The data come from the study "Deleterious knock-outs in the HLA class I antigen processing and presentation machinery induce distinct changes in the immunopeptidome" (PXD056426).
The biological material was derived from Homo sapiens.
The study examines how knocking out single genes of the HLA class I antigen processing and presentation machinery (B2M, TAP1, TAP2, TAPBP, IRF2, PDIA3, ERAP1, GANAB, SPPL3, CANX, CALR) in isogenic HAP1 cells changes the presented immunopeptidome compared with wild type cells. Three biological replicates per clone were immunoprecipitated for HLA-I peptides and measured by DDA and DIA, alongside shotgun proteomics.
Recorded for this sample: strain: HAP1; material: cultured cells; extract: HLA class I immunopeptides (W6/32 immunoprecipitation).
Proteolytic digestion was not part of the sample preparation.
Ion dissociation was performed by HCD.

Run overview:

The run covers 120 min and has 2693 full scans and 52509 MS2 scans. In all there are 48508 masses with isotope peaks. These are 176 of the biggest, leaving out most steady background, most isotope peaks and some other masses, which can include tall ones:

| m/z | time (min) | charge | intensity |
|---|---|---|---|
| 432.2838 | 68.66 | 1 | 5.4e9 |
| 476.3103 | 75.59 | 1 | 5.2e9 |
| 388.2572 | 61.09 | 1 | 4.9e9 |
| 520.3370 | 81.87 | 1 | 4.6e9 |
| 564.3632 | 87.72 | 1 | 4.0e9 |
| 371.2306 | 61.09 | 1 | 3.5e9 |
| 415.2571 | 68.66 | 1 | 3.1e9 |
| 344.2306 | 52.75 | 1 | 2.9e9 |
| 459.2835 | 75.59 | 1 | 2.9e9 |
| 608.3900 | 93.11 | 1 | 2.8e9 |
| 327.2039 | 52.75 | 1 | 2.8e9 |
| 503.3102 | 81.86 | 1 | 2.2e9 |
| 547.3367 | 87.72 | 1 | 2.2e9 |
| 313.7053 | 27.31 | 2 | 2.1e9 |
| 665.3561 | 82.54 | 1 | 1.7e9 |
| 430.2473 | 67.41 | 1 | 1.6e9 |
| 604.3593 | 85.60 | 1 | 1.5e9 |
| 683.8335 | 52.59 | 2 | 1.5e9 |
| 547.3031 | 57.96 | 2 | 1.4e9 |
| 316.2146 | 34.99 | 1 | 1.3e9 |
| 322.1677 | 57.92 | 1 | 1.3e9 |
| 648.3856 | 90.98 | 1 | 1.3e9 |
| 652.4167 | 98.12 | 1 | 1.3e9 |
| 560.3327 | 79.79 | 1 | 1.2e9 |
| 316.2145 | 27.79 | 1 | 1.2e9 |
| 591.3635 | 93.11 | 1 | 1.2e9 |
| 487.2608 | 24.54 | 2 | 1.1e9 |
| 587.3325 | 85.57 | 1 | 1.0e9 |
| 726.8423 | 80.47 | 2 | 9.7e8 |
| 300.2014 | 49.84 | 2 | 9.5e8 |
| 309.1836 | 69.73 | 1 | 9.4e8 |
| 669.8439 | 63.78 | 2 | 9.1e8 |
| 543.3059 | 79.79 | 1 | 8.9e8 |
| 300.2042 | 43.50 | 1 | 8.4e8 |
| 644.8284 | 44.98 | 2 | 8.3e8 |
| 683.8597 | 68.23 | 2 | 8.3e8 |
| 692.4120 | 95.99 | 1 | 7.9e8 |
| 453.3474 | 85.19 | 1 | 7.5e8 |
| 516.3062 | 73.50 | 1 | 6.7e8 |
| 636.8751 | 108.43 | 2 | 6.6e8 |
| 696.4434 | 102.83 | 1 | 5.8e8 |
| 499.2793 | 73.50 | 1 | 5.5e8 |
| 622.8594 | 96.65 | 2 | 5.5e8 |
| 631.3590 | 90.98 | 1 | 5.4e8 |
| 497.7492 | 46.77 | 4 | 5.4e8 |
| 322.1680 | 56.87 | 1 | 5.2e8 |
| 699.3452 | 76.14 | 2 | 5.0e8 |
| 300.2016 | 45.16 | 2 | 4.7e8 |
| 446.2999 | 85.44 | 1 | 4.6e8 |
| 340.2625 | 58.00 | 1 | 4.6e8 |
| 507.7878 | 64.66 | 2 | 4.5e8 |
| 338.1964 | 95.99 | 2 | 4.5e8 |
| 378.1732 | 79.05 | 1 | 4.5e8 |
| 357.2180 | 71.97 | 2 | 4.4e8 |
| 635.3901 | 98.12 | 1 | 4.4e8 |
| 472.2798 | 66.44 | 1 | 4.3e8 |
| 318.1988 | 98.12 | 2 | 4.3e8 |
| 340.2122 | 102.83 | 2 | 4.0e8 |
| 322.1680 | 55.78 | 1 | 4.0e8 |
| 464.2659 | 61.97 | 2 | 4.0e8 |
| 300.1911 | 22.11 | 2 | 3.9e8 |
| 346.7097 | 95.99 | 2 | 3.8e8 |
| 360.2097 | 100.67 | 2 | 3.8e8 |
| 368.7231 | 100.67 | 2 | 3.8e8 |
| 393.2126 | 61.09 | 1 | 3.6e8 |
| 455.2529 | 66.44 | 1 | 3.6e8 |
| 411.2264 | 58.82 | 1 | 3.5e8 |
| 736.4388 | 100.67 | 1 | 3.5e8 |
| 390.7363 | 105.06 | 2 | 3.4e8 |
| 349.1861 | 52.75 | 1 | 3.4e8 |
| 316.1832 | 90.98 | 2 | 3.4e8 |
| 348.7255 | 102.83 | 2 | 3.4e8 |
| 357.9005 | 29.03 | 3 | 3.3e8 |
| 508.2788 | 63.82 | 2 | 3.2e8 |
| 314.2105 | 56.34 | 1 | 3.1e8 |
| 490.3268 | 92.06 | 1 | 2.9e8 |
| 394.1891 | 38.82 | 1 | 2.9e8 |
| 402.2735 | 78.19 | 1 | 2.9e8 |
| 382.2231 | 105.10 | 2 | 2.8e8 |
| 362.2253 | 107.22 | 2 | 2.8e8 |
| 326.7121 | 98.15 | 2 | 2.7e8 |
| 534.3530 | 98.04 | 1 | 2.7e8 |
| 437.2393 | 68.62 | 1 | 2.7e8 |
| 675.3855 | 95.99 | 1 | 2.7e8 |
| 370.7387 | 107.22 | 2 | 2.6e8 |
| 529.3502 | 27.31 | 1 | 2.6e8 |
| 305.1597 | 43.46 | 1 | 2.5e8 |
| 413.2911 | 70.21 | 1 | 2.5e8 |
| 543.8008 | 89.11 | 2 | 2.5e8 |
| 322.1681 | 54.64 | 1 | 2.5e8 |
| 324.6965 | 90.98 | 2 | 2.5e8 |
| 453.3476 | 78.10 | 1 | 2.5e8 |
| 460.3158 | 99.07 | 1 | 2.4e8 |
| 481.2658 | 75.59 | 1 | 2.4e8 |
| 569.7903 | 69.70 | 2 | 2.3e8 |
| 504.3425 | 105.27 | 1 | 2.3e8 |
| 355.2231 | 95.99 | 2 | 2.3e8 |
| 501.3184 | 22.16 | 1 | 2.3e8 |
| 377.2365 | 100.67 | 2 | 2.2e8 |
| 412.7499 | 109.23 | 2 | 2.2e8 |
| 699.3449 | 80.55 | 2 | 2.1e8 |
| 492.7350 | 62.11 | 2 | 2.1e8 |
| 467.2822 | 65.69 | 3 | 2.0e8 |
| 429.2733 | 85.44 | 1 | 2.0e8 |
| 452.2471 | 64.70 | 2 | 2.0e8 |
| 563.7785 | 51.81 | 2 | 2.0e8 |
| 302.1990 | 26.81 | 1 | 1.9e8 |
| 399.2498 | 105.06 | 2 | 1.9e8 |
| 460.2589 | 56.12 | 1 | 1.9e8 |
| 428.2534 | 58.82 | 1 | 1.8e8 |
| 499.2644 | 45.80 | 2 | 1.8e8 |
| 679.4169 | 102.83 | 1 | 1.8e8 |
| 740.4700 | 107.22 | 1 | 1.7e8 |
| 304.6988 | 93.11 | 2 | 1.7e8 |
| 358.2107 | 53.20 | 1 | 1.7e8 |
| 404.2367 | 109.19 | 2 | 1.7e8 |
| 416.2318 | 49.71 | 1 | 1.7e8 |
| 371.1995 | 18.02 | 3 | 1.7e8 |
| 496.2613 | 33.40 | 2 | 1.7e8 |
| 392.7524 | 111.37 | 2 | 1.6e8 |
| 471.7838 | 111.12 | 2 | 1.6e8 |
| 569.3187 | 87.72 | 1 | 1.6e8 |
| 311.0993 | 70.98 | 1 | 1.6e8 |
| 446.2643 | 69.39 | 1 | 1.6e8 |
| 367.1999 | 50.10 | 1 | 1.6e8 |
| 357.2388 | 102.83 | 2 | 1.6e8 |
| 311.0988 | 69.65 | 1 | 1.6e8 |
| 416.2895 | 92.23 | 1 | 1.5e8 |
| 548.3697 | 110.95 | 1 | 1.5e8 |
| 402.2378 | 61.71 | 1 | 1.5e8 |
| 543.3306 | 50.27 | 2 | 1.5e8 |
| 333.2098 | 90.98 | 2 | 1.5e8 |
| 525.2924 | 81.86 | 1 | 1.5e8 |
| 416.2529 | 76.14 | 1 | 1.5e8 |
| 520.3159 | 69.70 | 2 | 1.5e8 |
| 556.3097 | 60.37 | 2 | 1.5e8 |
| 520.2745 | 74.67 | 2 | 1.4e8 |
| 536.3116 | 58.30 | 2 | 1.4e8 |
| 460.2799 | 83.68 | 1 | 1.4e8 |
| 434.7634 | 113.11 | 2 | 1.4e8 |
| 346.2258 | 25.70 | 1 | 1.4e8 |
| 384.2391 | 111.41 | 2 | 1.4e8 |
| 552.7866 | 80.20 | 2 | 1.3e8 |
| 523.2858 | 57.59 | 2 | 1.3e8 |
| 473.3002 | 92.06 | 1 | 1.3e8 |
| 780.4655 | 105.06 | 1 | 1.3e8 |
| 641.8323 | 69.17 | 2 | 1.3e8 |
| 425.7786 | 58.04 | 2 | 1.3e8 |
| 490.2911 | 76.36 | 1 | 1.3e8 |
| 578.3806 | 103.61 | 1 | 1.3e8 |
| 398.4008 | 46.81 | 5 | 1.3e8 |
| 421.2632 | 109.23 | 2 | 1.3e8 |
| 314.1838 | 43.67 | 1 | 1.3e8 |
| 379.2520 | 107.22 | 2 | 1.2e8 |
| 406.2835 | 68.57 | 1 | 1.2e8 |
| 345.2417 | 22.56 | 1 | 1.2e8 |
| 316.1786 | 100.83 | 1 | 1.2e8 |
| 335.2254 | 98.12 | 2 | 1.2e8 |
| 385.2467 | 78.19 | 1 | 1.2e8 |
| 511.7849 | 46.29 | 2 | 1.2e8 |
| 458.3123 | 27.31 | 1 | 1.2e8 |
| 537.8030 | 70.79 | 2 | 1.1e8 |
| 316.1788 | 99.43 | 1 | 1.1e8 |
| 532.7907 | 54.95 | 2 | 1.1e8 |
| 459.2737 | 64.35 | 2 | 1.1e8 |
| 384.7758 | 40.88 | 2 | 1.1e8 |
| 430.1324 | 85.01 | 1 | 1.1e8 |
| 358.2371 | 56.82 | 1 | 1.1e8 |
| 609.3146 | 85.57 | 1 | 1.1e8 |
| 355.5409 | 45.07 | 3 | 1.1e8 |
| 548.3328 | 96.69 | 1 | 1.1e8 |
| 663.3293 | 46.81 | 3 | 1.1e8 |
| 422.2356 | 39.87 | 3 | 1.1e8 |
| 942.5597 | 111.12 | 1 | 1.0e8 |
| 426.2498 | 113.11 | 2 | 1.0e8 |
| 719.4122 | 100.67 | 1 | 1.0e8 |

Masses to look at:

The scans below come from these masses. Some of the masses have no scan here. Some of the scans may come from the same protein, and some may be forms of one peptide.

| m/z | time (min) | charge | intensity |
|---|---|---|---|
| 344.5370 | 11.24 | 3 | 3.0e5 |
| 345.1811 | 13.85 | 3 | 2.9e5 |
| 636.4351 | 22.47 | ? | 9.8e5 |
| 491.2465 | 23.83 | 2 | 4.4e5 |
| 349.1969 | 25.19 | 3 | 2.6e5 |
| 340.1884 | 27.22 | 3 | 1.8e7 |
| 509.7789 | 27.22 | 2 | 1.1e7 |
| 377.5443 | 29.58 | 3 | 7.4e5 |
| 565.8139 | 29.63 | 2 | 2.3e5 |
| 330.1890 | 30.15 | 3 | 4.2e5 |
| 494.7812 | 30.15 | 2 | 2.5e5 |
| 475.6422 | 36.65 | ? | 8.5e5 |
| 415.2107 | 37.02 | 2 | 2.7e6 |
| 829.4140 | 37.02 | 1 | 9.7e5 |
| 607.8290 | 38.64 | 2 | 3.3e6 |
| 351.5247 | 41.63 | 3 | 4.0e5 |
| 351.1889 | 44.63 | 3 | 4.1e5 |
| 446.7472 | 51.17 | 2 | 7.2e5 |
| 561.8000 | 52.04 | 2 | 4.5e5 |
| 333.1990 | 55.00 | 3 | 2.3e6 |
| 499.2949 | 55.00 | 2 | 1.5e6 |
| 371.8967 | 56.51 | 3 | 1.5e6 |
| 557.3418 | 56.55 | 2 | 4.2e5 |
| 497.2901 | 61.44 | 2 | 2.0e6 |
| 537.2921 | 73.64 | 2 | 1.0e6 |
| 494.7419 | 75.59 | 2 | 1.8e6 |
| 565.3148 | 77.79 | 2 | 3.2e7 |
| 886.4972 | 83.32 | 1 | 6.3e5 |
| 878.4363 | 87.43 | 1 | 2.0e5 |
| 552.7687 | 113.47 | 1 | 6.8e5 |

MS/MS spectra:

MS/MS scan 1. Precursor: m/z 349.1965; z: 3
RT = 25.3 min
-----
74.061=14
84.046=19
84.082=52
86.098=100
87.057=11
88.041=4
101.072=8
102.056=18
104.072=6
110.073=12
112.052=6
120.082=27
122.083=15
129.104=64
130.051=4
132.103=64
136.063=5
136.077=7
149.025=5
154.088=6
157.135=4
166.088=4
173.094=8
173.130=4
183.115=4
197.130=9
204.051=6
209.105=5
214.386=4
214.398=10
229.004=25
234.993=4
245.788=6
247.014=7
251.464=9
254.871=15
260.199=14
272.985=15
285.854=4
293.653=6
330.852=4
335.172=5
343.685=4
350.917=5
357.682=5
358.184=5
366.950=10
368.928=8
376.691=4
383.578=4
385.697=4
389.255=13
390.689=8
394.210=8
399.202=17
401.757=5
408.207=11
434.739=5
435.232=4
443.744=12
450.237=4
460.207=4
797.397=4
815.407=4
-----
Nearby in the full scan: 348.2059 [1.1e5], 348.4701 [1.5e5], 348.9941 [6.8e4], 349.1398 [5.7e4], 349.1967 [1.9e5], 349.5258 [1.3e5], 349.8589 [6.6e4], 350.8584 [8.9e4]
Fragment matches: 86.098 immonium L/I, 132.103 y1, 84.082 immonium K-NH3, 84.046 immonium E-H2O, 102.056 immonium E, 399.202 b7-H2O++, 74.061 immonium T, 408.207 b7++, 101.072 immonium Q, 293.653 b5++, 357.682 b6++, 797.397 b7-H2O, 450.237 y8-H2O++, 88.041 immonium D, 815.407 b7
Possible identities:
1. KERGDQTVL [0.99]
Protein: Recombining binding protein suppressor of hairless (RBPJ, Q06330)

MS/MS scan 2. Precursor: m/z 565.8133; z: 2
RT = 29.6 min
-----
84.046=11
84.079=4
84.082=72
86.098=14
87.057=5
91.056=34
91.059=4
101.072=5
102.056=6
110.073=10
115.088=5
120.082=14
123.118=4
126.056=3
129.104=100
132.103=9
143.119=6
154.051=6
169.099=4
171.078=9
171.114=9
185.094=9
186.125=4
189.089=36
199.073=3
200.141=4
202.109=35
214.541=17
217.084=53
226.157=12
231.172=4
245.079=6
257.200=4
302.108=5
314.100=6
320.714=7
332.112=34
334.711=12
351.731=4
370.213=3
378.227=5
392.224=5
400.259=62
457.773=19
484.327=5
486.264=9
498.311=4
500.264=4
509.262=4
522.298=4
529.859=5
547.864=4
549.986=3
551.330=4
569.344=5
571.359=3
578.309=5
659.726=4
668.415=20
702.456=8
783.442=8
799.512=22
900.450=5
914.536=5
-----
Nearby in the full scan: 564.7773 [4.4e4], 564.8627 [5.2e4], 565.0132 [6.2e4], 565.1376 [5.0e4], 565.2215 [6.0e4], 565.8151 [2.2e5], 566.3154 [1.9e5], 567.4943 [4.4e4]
Fragment matches: 84.082 immonium K-NH3, 400.259 y8++, 217.084 b2, 189.089 a2, 332.112 b3, 799.512 y8, 457.773 y9++, 86.098 immonium L/I, 84.046 immonium E-H2O, 132.103 y1, 702.456 y7, 314.100 b3-H2O, 102.056 immonium E, 900.450 b9, 914.536 y9, 569.344 internal PSGKKA, 498.311 internal PSGKK, 351.731 y7++, 500.264 b10++, 231.172 y2, 522.298 y10++, 199.073 b2-H2O, 370.213 internal PSGK
Possible identities:
1. SEDPSGKKAVL [0.99]
Protein: Atypical kinase COQ8A, mitochondrial (COQ8A, Q8NI60)

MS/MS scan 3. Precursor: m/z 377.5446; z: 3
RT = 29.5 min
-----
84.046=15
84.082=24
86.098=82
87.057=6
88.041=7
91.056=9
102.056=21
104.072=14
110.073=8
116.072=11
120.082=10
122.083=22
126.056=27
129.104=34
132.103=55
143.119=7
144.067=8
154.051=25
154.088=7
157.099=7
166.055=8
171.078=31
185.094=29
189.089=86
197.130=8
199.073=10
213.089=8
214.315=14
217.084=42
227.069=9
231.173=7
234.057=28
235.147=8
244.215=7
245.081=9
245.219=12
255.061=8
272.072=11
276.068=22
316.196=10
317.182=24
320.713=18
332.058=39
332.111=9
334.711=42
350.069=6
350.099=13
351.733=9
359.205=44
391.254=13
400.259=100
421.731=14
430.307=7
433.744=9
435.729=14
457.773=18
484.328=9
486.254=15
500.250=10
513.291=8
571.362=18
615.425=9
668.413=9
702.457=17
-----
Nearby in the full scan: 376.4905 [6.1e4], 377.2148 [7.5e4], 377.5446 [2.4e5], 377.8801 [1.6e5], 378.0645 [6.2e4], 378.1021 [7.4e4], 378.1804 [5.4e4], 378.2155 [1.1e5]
The same neutral mass as scan 2, in a different charge state and at about the same time. Shared peaks include that scan's b2, b3, y1, y2, y7, y7++, y8++ and y9++.
Fragment matches: 400.259 y8++, 189.089 a2, 86.098 immonium L/I, 132.103 y1, 217.084 b2, 84.082 immonium K-NH3, 102.056 immonium E, 457.773 y9++, 702.457 y7, 84.046 immonium E-H2O, 391.254 y8-H2O++, 199.073 b2-H2O, 351.733 y7++, 615.425 y6, 332.111 b3, 513.291 y10-H2O++, 430.307 y4, 231.173 y2, 88.041 immonium D
Possible identities:
1. SEDPSGKKAVL [0.99]
Protein: Atypical kinase COQ8A, mitochondrial (COQ8A, Q8NI60)

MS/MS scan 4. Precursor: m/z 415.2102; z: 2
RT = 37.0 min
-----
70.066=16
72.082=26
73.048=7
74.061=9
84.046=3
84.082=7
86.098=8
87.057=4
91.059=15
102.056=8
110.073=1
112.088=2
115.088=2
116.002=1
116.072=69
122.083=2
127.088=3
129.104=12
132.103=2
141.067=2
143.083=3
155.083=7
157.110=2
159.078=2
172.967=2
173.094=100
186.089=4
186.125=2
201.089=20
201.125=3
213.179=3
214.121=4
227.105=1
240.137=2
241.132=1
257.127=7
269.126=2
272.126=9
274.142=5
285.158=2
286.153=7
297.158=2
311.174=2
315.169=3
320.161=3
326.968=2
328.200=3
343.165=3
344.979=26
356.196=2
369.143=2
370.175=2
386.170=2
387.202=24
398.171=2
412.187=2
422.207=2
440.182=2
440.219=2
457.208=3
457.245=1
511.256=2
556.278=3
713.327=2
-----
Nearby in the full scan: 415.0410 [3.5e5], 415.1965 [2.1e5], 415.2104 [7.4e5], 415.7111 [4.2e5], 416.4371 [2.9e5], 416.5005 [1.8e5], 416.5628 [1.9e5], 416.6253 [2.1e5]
Fragment matches: 173.094 y2, 116.072 y1, 72.082 immonium V, 201.089 b2, 70.066 immonium P, 74.061 immonium T, 272.126 b3, 102.056 immonium E, 155.083 y2-H2O, 257.127 internal AAN, 274.142 y3, 186.089 internal AN, 214.121 internal NV, 87.057 immonium N, 457.208 b5, 315.169 a4, 201.125 internal VT, 84.046 immonium E-H2O, 556.278 b6, 143.083 internal AA, 343.165 b4, 186.125 internal NV-CO, 356.196 internal AANV, 440.182 b5-NH3, 141.067 internal TG-H2O, 159.078 internal TG, 285.158 internal ANV, 115.088 internal AA-CO, 386.170 internal EAAN
Possible identities:
1. AEAANVTGP [0.99]
Protein: Y-box-binding protein 3 (YBX3, P16989) (or a close relative)

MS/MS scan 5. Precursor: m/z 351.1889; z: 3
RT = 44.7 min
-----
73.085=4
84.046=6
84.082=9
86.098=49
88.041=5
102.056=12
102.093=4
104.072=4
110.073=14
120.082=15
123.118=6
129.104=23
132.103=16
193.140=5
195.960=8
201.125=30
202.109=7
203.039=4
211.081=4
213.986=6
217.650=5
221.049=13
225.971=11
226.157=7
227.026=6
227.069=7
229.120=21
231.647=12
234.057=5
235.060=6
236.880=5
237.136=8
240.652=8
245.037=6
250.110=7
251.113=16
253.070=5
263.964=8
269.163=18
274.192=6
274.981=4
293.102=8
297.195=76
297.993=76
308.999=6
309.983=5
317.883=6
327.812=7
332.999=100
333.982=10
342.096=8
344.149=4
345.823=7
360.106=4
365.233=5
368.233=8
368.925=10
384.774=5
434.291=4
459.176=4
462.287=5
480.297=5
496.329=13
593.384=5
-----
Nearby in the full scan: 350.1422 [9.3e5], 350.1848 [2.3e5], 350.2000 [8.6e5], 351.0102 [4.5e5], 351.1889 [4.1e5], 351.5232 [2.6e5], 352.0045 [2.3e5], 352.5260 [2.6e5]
Fragment matches: 297.195 y5++, 86.098 immonium L/I, 201.125 a2, 229.120 b2, 269.163 y2, 132.103 y1, 110.073 immonium H, 496.329 y4, 102.056 immonium E, 84.082 immonium K-NH3, 368.233 y3, 342.096 internal EDD-H2O, 84.046 immonium E-H2O, 593.384 y5, 365.233 internal KVH, 462.287 internal PKVH, 88.041 immonium D, 360.106 internal EDD, 459.176 b4, 344.149 b3
Possible identities:
1. VEDDPKVHL [0.99]
Protein: T-box transcription factor TBX3 (TBX3, O15119)

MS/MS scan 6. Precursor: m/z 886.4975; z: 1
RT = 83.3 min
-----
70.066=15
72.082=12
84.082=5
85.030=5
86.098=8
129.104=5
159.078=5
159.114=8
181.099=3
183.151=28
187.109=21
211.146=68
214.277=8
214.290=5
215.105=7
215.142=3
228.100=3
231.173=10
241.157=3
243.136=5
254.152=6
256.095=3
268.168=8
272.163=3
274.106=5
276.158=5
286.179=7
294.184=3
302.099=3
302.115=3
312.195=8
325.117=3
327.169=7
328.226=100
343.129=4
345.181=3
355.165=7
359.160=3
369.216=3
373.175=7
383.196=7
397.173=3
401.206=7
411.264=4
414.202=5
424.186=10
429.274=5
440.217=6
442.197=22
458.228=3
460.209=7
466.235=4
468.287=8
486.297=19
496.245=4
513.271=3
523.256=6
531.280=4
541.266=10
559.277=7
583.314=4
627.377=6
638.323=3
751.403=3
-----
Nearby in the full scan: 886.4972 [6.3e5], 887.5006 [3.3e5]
Fragment matches: 328.226 y3, 211.146 internal PL, 183.151 internal PL-CO, 187.109 b2, 486.297 y5, 70.066 immonium P, 72.082 immonium V, 231.173 y2, 541.266 b6-H2O, 312.195 internal TPL, 159.114 a2, 86.098 immonium L/I, 468.287 y5-H2O, 383.196 b4-H2O, 559.277 b6, 286.179 b3, 215.105 internal VD, 373.175 internal VDGT, 401.206 b4, 440.217 b5-H2O, 159.078 internal GT, 274.106 internal DGT, 429.274 y4, 531.280 a6, 583.314 y6-H2O, 411.264 y4-H2O, 294.184 internal TPL-H2O, 369.216 internal GTPL, 458.228 b5, 256.095 internal DGT-H2O, 751.403 b8-H2O, 638.323 b7-H2O
Possible identities:
1. SVVDGTPLV [0.99]
Protein: Protein O-GlcNAcase (OGA, O60502)

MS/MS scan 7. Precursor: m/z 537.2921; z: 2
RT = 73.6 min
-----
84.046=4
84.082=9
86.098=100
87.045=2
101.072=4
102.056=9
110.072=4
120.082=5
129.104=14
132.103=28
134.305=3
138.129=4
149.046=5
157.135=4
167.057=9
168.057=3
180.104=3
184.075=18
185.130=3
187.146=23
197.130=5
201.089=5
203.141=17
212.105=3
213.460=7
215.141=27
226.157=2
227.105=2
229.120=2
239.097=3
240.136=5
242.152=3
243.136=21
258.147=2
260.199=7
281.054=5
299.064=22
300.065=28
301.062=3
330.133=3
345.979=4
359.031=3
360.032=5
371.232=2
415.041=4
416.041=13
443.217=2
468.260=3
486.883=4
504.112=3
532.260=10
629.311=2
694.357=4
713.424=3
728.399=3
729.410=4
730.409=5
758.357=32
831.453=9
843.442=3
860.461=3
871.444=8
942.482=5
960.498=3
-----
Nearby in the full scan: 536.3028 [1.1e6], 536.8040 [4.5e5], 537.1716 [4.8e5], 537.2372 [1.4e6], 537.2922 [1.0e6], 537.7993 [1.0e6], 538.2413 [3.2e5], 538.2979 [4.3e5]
Fragment matches: 86.098 immonium L/I, 132.103 y1, 215.141 a2, 243.136 b2, 203.141 y2, 102.056 immonium E, 831.453 y7, 84.082 immonium K-NH3, 871.444 b7, 942.482 b8, 84.046 immonium E-H2O, 330.133 internal EEA, 960.498 y8, 843.442 a7, 185.130 y2-H2O, 371.232 b3, 443.217 y4-H2O
Possible identities:
1. LEKLEEEAL [0.65]

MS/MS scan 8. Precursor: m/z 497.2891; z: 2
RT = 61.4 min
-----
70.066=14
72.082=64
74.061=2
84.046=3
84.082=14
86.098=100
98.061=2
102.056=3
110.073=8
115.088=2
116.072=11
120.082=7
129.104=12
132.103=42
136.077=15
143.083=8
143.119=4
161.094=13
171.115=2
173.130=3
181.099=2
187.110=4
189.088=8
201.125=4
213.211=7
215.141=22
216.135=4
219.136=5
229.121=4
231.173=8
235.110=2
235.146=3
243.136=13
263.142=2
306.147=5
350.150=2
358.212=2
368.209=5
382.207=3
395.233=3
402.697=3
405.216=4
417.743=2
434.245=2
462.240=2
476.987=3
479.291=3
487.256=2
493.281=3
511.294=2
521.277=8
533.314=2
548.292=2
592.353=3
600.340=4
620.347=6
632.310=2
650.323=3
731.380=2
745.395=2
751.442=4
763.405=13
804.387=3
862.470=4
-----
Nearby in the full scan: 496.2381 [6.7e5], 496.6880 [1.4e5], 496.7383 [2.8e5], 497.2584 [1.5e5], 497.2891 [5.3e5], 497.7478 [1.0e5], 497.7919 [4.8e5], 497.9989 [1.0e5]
Fragment matches: 86.098 immonium L/I, 72.082 immonium V, 132.103 y1, 215.141 a2, 136.077 immonium Y, 84.082 immonium K-NH3, 243.136 b2, 763.405 b7, 143.083 internal AA, 231.173 y2, 306.147 internal AAY, 405.216 internal AAYV, 751.442 y7, 600.340 b6, 862.470 b8, 216.135 internal SK, 102.056 immonium E, 84.046 immonium E-H2O, 382.207 b7++, 235.146 internal YV-CO, 745.395 b7-H2O, 235.110 internal AY, 263.142 internal YV, 511.294 b5-H2O, 434.245 internal KAAY, 358.212 internal SKAA, 115.088 internal AA-CO
Possible identities:
1. IESKAAYVL [0.98]
Protein: Ubiquitin carboxyl-terminal hydrolase 11 (USP11, P51784)

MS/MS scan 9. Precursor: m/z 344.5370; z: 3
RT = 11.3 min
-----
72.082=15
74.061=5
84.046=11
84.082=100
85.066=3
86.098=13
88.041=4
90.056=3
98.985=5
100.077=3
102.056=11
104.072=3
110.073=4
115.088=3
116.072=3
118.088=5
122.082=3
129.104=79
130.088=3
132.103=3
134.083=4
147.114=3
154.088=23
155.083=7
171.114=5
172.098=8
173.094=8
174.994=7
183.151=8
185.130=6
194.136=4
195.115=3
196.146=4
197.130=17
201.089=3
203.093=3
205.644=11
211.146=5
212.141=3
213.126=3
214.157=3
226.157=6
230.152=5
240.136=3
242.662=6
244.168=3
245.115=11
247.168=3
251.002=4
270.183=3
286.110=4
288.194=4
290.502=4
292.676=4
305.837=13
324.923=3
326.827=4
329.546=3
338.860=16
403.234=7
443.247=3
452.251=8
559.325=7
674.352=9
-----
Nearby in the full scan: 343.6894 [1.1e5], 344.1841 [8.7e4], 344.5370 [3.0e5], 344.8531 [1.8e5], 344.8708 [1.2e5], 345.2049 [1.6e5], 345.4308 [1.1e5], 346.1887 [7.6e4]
Fragment matches: 84.082 immonium K-NH3, 338.860 prec-NH3+++, 72.082 immonium V, 102.056 immonium E, 84.046 immonium E-H2O, 674.352 y6, 452.251 y8++, 559.325 y5, 403.234 y3, 74.061 immonium T, 118.088 y1, 171.114 b3-NH3++, 230.152 b2, 88.041 immonium D, 100.077 y1-H2O, 443.247 y8-H2O++, 213.126 b2-NH3, 212.141 b2-H2O
Possible identities:
1. KTKDGVREV [0.98]
Protein: Transforming protein RhoA (RHOA, P61586)

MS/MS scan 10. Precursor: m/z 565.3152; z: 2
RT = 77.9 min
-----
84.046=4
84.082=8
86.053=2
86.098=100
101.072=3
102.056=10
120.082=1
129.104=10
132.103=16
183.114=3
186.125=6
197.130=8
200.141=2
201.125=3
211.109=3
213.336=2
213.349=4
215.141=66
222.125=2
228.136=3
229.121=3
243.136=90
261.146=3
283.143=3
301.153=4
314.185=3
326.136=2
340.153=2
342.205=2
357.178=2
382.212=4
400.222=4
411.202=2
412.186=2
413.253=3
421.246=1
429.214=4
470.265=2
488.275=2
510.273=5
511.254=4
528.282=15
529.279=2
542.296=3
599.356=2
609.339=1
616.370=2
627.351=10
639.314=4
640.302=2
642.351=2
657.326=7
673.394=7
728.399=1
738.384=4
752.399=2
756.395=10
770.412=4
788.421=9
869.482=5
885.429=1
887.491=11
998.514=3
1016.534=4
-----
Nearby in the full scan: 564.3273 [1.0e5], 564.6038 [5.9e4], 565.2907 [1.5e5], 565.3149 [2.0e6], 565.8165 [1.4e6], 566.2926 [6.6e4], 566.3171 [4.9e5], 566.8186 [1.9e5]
Fragment matches: 86.098 immonium L/I, 243.136 b2, 215.141 a2, 132.103 y1, 887.491 y8, 102.056 immonium E, 788.421 y7, 84.082 immonium K-NH3, 673.394 y6, 186.125 internal GK, 869.482 b8, 400.222 internal VDGK, 301.153 internal DGK, 770.412 b7, 429.214 internal DGKQ, 1016.534 y9, 84.046 immonium E-H2O, 229.121 internal EV, 101.072 immonium Q, 201.125 internal EV-CO, 228.136 internal QV, 314.185 internal GKQ, 211.109 internal EV-H2O, 998.514 b9, 413.253 internal GKQV, 261.146 y2, 488.275 y4, 357.178 internal QVE, 752.399 b7-H2O, 342.205 b3, 200.141 internal QV-CO, 616.370 y5, 470.265 y4-H2O, 642.351 b6
Possible identities:
1. IEVDGKQVEL [0.99]
Protein: Transforming protein RhoA (RHOA, P61586) (or a close relative)

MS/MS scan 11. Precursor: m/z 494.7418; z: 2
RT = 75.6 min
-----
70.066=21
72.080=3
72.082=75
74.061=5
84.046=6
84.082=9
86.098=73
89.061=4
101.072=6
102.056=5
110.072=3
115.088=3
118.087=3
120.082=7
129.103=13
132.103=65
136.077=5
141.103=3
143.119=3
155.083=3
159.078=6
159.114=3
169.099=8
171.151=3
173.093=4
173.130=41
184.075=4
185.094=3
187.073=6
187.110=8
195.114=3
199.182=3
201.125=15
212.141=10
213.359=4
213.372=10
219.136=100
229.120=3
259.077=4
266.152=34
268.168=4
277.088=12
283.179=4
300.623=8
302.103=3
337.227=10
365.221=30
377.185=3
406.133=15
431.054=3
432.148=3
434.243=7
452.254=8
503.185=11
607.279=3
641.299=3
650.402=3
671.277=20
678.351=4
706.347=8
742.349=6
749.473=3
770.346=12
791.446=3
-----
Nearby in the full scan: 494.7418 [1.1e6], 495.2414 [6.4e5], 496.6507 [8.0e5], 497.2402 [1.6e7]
Fragment matches: 219.136 y2, 86.098 immonium L/I, 132.103 y1, 266.152 internal PPA, 365.221 internal PPAV, 70.066 immonium P, 671.277 b6, 201.125 y2-H2O, 406.133 b3, 277.088 b2, 770.346 b7, 503.185 b4, 706.347 b7-CH4SO, 169.099 internal PA, 452.254 internal PPAVS, 187.110 internal VS, 742.349 a7, 84.046 immonium E-H2O, 102.056 immonium E, 268.168 internal PAV, 259.077 b2-H2O, 159.114 internal VS-CO, 195.114 internal PP, 607.279 b6-CH4SO, 141.103 internal PA-CO, 72.080 immonium V
Possible identities:
1. M(ox)EEPPAVSL [0.99]
Protein: Spindlin interactor and repressor of chromatin-binding protein (SPINDOC, Q9BUA3)

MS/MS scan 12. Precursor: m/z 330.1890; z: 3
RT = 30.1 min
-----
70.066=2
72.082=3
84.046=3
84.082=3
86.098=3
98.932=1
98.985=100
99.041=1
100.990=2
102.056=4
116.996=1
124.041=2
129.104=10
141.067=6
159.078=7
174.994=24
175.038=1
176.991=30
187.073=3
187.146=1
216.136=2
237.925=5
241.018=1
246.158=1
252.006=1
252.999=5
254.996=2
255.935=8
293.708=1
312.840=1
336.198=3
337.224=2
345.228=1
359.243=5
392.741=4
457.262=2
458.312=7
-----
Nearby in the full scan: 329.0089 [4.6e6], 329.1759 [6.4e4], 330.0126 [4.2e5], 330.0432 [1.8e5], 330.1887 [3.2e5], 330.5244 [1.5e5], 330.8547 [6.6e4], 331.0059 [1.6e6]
Fragment matches: 458.312 y4, 159.078 a2, 359.243 y3, 392.741 y7-H2O++, 102.056 immonium E, 72.082 immonium V, 86.098 immonium L/I, 84.082 immonium K-NH3, 187.073 b2, 84.046 immonium E-H2O, 337.224 y6++, 457.262 y8-H2O++, 293.708 y5++
Possible identities:
1. GEESKVARL [0.90]
Protein: Trafficking protein particle complex subunit 8 (TRAPPC8, Q9Y2L5)

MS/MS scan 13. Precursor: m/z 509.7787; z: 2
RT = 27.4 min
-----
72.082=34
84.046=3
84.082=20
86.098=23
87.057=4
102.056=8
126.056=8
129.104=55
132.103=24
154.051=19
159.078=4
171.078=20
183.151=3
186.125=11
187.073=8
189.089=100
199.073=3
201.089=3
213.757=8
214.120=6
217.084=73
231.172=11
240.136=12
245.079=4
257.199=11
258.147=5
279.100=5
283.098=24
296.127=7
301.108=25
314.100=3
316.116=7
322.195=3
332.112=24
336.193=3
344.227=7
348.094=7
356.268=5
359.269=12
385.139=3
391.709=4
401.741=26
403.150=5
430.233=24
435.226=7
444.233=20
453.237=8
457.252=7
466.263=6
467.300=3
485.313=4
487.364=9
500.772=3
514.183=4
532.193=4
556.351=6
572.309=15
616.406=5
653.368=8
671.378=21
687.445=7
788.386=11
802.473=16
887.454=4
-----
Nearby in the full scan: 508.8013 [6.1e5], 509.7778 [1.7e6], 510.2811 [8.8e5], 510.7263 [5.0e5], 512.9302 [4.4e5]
Fragment matches: 189.089 a2, 217.084 b2, 72.082 immonium V, 401.741 y7++, 332.112 b3, 132.103 y1, 86.098 immonium L/I, 84.082 immonium K-NH3, 444.233 b8++, 802.473 y7, 359.269 y3, 240.136 internal EK-H2O, 231.172 y2, 788.386 b7, 257.199 internal KK, 487.364 y4, 102.056 immonium E, 187.073 internal DA, 435.226 b8-H2O++, 344.227 y6++, 316.116 internal EDA, 687.445 y6, 466.263 y8++, 403.150 b4, 258.147 internal EK, 356.268 internal KKV, 616.406 y5, 485.313 internal EKKV, 532.193 b5, 159.078 internal DA-CO, 887.454 b8, 245.079 internal ED, 514.183 b5-H2O, 199.073 b2-H2O, 201.089 internal AE, 84.046 immonium E-H2O, 314.100 b3-H2O, 500.772 prec-H2O++, 385.139 b4-H2O
Possible identities:
1. SEDAEKKVL [0.99]
Protein: Y-box-binding protein 3 (YBX3, P16989)

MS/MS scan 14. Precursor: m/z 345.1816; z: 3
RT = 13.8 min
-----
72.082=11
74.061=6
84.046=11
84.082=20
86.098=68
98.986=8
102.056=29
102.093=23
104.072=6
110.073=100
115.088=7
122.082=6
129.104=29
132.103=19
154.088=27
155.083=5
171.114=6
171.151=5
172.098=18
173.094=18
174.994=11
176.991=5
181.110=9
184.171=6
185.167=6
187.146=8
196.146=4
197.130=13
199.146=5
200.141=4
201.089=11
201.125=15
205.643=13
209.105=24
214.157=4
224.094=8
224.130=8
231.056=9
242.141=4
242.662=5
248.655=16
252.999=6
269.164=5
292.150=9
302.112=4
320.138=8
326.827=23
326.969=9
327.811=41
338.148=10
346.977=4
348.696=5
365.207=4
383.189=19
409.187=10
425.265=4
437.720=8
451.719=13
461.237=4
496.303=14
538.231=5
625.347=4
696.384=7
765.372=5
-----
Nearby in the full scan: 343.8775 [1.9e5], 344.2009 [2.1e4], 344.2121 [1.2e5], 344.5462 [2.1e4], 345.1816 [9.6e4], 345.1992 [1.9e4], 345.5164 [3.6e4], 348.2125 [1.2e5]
Fragment matches: 110.073 immonium H, 86.098 immonium L/I, 102.056 immonium E, 209.105 b2, 383.189 b7++, 132.103 y1, 173.094 internal AE-CO, 248.655 y4++, 496.303 y4, 451.719 b8++, 84.046 immonium E-H2O, 201.089 internal AE, 409.187 b4, 338.148 b3, 181.110 a2, 320.138 b3-H2O, 696.384 y6, 765.372 b7, 269.164 y2, 538.231 b5, 348.696 y6++, 365.207 internal ARH, 625.347 y5, 425.265 y3
Possible identities:
1. HAEAEARHL [0.99]
Protein: Calumenin (CALU, O43852)

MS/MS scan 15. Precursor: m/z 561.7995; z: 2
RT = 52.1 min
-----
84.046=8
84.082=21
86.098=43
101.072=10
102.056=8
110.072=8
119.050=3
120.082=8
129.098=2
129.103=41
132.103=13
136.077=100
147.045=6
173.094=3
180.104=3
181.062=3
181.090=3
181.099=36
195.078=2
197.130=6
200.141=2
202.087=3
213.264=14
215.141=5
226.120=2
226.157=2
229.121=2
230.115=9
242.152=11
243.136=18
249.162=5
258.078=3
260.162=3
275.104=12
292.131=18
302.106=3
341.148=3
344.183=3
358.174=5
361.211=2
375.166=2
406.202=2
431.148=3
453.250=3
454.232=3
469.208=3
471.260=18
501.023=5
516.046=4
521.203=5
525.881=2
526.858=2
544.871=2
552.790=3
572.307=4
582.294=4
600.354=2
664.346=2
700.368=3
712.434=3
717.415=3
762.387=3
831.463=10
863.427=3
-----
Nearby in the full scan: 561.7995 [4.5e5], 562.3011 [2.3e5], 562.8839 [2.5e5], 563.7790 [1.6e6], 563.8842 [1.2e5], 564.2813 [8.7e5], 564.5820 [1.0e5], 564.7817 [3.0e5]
Fragment matches: 136.077 immonium Y, 86.098 immonium L/I, 84.082 immonium K-NH3, 471.260 y8-H2O++, 292.131 b2, 243.136 y2-NH3, 132.103 y1, 275.104 b2-NH3, 242.152 y2-H2O, 101.072 immonium Q, 831.463 y7, 230.115 internal TQ, 84.046 immonium Q-NH3, 197.130 internal IT-H2O, 358.174 internal NDK, 215.141 internal IT, 521.203 b4, 762.387 b6, 260.162 y2, 863.427 b7, 552.790 prec-H2O++, 717.415 y6, 344.183 y3-NH3, 361.211 y3
Possible identities:
1. YQNDKITQL [0.99]
Protein: T-box transcription factor TBX3 (TBX3, O15119) (or a close relative)

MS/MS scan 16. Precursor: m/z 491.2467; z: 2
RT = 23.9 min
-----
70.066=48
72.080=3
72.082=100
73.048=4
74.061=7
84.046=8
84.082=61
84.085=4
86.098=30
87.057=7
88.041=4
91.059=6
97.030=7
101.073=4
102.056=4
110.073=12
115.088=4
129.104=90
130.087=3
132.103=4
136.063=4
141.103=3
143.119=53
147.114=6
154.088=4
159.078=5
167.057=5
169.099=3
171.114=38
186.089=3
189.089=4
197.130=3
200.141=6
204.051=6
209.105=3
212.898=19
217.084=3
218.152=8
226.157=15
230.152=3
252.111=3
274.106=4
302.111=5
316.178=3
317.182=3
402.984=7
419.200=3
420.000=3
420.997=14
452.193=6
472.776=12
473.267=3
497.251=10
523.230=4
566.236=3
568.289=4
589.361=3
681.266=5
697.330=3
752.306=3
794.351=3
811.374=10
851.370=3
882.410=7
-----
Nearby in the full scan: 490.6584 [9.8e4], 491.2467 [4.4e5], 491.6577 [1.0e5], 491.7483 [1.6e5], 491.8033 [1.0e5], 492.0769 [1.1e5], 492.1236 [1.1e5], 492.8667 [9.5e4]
Fragment matches: 143.119 a2, 171.114 b2, 86.098 immonium L/I, 110.073 immonium H, 811.374 y7, 497.251 y4, 84.046 immonium E-H2O, 87.057 immonium N, 882.410 y8, 452.193 internal NEAH, 568.289 y5, 132.103 y1, 102.056 immonium E, 794.351 y7-NH3, 697.330 y6, 72.080 immonium V
Possible identities:
1. VANEAHNNL [0.99]
Protein: Calmodulin-regulated spectrin-associated protein 3 (CAMSAP3, Q9P1Y5)

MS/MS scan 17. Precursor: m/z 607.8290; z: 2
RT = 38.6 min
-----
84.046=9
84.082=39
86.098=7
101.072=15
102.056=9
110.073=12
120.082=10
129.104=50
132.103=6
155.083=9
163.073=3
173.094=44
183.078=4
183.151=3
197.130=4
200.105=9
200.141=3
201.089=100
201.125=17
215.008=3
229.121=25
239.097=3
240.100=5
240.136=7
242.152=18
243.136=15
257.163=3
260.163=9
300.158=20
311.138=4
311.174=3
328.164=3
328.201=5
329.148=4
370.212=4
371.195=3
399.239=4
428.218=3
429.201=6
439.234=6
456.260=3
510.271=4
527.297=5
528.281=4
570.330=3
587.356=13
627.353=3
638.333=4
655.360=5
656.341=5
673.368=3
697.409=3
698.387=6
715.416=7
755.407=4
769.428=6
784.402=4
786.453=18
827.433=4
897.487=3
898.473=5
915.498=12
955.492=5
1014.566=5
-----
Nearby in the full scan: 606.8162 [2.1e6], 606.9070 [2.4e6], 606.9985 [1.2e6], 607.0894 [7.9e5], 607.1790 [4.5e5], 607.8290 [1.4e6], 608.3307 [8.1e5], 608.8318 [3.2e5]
Fragment matches: 201.089 b2, 173.094 a2, 84.082 immonium K-NH3, 229.121 internal EV, 300.158 b3, 242.152 y2-H2O, 786.453 y7, 201.125 internal EV-CO, 243.136 y2-NH3, 101.072 immonium Q, 587.356 y5, 915.498 y8, 200.105 internal AQ, 102.056 immonium E, 84.046 immonium E-H2O, 260.163 y2, 715.416 y6, 86.098 immonium L/I, 698.387 y6-NH3, 769.428 y7-NH3, 132.103 y1, 429.201 b4, 955.492 b9, 328.201 internal AQK, 898.473 y8-NH3, 1014.566 y9, 311.138 internal EAQ-H2O, 329.148 internal EAQ, 827.433 b8, 370.212 y3-H2O, 399.239 internal AQKA, 183.078 b2-H2O, 257.163 internal QK, 897.487 y8-H2O, 570.330 y5-NH3, 371.195 y3-NH3, 456.260 internal QKAQ, 428.218 internal VEAQ, 328.164 internal AQQ, 200.141 internal KA
Possible identities:
1. AEVEAQKAQQL [0.99]
Protein: Targeting protein for Xklp2 (TPX2, Q9ULW0)

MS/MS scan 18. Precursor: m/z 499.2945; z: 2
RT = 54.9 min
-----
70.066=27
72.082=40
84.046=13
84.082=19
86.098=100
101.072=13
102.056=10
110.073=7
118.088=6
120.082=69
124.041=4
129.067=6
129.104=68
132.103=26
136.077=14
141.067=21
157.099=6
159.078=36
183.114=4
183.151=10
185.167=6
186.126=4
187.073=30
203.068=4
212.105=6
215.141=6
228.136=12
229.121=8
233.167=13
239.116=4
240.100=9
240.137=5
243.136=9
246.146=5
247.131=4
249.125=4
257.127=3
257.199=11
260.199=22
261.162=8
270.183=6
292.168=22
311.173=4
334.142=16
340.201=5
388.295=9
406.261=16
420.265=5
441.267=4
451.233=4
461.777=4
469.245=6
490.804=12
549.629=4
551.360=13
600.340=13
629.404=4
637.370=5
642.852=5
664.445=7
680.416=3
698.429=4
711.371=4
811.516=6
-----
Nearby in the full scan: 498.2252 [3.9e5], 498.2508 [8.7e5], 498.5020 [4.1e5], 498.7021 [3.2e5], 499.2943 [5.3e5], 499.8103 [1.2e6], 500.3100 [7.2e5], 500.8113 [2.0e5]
Fragment matches: 86.098 immonium L/I, 120.082 immonium F, 159.078 a2, 187.073 b2, 132.103 y1, 260.199 y2, 292.168 internal YK, 84.082 immonium K-NH3, 406.261 y6++, 334.142 b3, 136.077 immonium Y, 233.167 internal FL-CO, 551.360 y4, 84.046 immonium E-H2O, 257.199 internal KK, 102.056 immonium E, 388.295 y3, 261.162 internal FL, 664.445 y5, 811.516 y6, 420.265 internal YKK, 461.777 y7-H2O++
Possible identities:
1. GEFLYKKL [0.99]
Protein: Cohesin subunit SA-2 (STAG2, Q8N3U4)

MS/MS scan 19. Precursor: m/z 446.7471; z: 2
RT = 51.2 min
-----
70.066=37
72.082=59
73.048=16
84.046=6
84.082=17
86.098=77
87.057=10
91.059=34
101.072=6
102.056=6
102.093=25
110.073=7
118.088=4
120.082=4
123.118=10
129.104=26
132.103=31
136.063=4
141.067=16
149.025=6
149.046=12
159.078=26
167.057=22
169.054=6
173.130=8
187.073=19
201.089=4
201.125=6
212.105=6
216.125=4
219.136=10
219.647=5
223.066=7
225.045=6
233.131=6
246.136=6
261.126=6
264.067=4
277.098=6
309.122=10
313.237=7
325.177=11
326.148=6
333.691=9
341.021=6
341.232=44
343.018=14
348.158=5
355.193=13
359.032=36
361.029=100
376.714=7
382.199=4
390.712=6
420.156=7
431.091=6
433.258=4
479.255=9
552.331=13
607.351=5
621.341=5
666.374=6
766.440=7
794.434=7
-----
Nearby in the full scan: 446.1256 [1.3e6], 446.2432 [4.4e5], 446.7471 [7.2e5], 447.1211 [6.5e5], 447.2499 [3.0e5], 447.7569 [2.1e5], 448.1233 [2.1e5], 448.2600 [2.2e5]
Fragment matches: 86.098 immonium L/I, 72.082 immonium V, 70.066 immonium P, 132.103 y1, 159.078 a2, 187.073 b2, 84.082 immonium K-NH3, 219.136 y2, 479.255 y4, 102.056 immonium E, 201.125 y2-H2O, 84.046 immonium E-H2O, 607.351 y5, 348.158 internal PYS, 382.199 y3
Possible identities:
1. GEVKPYSI [0.99]
Protein: COMM domain-containing protein 8 (COMMD8, Q9NX08)

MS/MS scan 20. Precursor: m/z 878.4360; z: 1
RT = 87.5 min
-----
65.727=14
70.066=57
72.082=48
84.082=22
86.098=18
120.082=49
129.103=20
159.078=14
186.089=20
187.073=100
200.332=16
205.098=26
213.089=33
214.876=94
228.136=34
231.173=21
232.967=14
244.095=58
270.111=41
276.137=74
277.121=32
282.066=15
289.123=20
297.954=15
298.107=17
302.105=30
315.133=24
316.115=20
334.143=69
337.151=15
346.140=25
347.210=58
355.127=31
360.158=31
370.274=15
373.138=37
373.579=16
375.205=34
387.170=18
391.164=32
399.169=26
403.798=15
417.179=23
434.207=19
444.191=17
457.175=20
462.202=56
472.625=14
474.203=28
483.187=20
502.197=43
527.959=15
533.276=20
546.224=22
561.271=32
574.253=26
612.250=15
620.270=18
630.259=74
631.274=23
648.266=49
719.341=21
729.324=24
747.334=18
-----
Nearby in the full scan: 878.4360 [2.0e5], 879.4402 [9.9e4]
Fragment matches: 187.073 b2, 276.137 internal FGA, 630.259 b7-H2O, 334.143 internal GEF, 244.095 b3, 120.082 immonium F, 648.266 b7, 72.082 immonium V, 502.197 b5-H2O, 373.138 b4, 375.205 internal FGAV, 228.136 internal GAV, 391.164 internal GEFG, 355.127 b4-H2O, 729.324 b8-H2O, 231.173 y2, 719.341 a8, 316.115 internal EGE, 620.270 a7, 747.334 b8, 86.098 immonium L/I, 298.107 internal EGE-H2O, 159.078 a2
Possible identities:
1. GEGEFGAVL [0.99]
Protein: Megakaryocyte-associated tyrosine-protein kinase (MATK, P42679)

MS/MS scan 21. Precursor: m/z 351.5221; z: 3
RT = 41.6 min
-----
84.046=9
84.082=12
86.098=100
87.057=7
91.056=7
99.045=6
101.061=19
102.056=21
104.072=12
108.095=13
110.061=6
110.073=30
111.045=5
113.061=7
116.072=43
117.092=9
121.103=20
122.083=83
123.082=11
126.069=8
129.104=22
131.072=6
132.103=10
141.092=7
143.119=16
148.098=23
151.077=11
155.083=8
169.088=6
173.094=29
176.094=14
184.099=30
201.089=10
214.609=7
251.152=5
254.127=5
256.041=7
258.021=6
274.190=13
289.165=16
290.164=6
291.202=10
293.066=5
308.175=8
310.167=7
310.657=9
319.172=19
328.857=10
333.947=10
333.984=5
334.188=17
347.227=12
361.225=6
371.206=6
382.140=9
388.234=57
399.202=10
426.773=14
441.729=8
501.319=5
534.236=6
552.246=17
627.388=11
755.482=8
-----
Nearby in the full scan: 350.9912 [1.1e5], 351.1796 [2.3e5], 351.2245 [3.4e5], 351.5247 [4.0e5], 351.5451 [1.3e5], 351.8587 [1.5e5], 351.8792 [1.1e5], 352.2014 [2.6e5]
Fragment matches: 86.098 immonium L/I, 388.234 y3, 110.073 immonium H, 102.056 immonium E, 552.246 b5, 143.119 a2, 274.190 y2, 84.046 immonium E-H2O, 382.140 internal HED, 308.175 b3, 441.729 y7++, 87.057 immonium N, 534.236 b5-H2O, 290.164 b3-H2O, 371.206 y3-NH3, 501.319 y4
Possible identities:
1. GLHEDLNRV [0.90]
Protein: Ubiquitin carboxyl-terminal hydrolase 11 (USP11, P51784) (or a close relative)

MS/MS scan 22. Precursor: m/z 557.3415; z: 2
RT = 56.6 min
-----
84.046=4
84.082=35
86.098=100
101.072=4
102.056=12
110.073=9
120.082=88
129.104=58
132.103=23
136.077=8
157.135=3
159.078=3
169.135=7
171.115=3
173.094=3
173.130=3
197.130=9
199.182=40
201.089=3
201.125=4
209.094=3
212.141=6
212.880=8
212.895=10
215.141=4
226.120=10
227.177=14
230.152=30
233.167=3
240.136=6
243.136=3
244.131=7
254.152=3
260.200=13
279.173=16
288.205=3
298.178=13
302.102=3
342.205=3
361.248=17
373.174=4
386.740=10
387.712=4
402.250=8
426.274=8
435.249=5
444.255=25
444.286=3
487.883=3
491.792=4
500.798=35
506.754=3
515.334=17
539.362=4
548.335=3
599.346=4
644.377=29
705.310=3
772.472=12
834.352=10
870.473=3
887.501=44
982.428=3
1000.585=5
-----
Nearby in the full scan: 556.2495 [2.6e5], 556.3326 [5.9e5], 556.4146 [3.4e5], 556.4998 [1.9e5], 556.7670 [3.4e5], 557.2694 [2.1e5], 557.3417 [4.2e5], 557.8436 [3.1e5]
Fragment matches: 86.098 immonium L/I, 887.501 y7, 199.182 a2, 84.082 immonium K-NH3, 500.798 y8++, 644.377 y5, 444.255 y7++, 132.103 y1, 515.334 y4, 227.177 b2, 772.472 y6, 102.056 immonium E, 386.740 y6++, 402.250 y3, 244.131 internal DK, 1000.585 y8, 435.249 y7-H2O++, 84.046 immonium E-H2O, 373.174 internal DKE, 599.346 b5, 215.141 internal EI-CO, 491.792 b8++, 548.335 prec-H2O++, 870.473 y7-NH3, 243.136 internal EI, 288.205 y2, 342.205 b3
Possible identities:
1. ILDKEINRL [0.99]
Protein: Structural maintenance of chromosomes protein 6 (SMC6, Q96SB8)

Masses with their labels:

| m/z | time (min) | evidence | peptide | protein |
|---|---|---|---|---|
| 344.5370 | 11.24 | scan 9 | KTKDGVREV | RHOA |
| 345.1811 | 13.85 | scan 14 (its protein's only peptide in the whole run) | HAEAEARHL | CALU (rests on one peptide) |
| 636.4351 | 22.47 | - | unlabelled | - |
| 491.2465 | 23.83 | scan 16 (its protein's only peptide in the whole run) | VANEAHNNL | CAMSAP3 (rests on one peptide) |
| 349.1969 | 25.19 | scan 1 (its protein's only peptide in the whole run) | KERGDQTVL | RBPJ (rests on one peptide) |
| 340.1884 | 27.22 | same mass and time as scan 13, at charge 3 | SEDAEKKVL | YBX3 |
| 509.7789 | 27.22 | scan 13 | SEDAEKKVL | YBX3 |
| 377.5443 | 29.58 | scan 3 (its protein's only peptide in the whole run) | SEDPSGKKAVL | COQ8A (rests on one peptide) |
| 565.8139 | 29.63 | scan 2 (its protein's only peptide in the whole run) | SEDPSGKKAVL | COQ8A (rests on one peptide) |
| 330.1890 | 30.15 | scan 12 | GEESKVARL | TRAPPC8 |
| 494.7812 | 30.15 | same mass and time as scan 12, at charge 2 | GEESKVARL | TRAPPC8 |
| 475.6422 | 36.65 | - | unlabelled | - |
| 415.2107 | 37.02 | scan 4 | AEAANVTGP | YBX3 (or a close relative) |
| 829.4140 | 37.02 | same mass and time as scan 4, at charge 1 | AEAANVTGP | YBX3 (or a close relative) |
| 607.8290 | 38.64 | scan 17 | AEVEAQKAQQL | TPX2 |
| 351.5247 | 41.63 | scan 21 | GLHEDLNRV | USP11 (or a close relative) |
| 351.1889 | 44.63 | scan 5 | VEDDPKVHL | TBX3 |
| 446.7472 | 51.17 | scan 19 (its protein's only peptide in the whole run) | GEVKPYSI | COMMD8 (rests on one peptide) |
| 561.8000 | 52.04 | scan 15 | YQNDKITQL | TBX3 (or a close relative) |
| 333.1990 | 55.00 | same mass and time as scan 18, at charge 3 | GEFLYKKL | STAG2 |
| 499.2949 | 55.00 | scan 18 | GEFLYKKL | STAG2 |
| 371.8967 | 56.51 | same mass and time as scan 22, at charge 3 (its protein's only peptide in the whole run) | ILDKEINRL | SMC6 (rests on one peptide) |
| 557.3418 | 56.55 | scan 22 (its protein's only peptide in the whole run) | ILDKEINRL | SMC6 (rests on one peptide) |
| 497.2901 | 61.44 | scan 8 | IESKAAYVL | USP11 |
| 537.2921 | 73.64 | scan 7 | LEKLEEEAL (uncertain) | - |
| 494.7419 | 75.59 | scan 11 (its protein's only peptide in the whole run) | M(ox)EEPPAVSL | SPINDOC (rests on one peptide) |
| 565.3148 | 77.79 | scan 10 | IEVDGKQVEL | RHOA (or a close relative) |
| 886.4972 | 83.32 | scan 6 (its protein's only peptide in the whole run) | SVVDGTPLV | OGA (rests on one peptide) |
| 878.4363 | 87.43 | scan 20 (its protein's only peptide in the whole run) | GEGEFGAVL | MATK (rests on one peptide) |
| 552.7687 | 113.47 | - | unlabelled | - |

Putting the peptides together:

- Scans 4 and 13: 2 peptides of Y-box-binding protein 3 (YBX3, P16989). These scans cover residues 79-87 and 152-160 of its 372 residues. 1 of the peptides could also come from a close relative.
- Scans 5 and 15: 2 peptides of T-box transcription factor TBX3 (TBX3, O15119). These scans cover residues 99-107 and 284-292 of its 743 residues. 1 of the peptides could also come from a close relative.
- Scans 8 and 21: 2 peptides of Ubiquitin carboxyl-terminal hydrolase 11 (USP11, P51784). These scans cover residues 411-419 and 917-925 of its 963 residues. 1 of the peptides could also come from a close relative.
- Scans 9 and 10: 2 peptides of Transforming protein RhoA (RHOA, P61586). These scans cover residues 46-55 and 162-170 of its 193 residues. 1 of the peptides could also come from a close relative.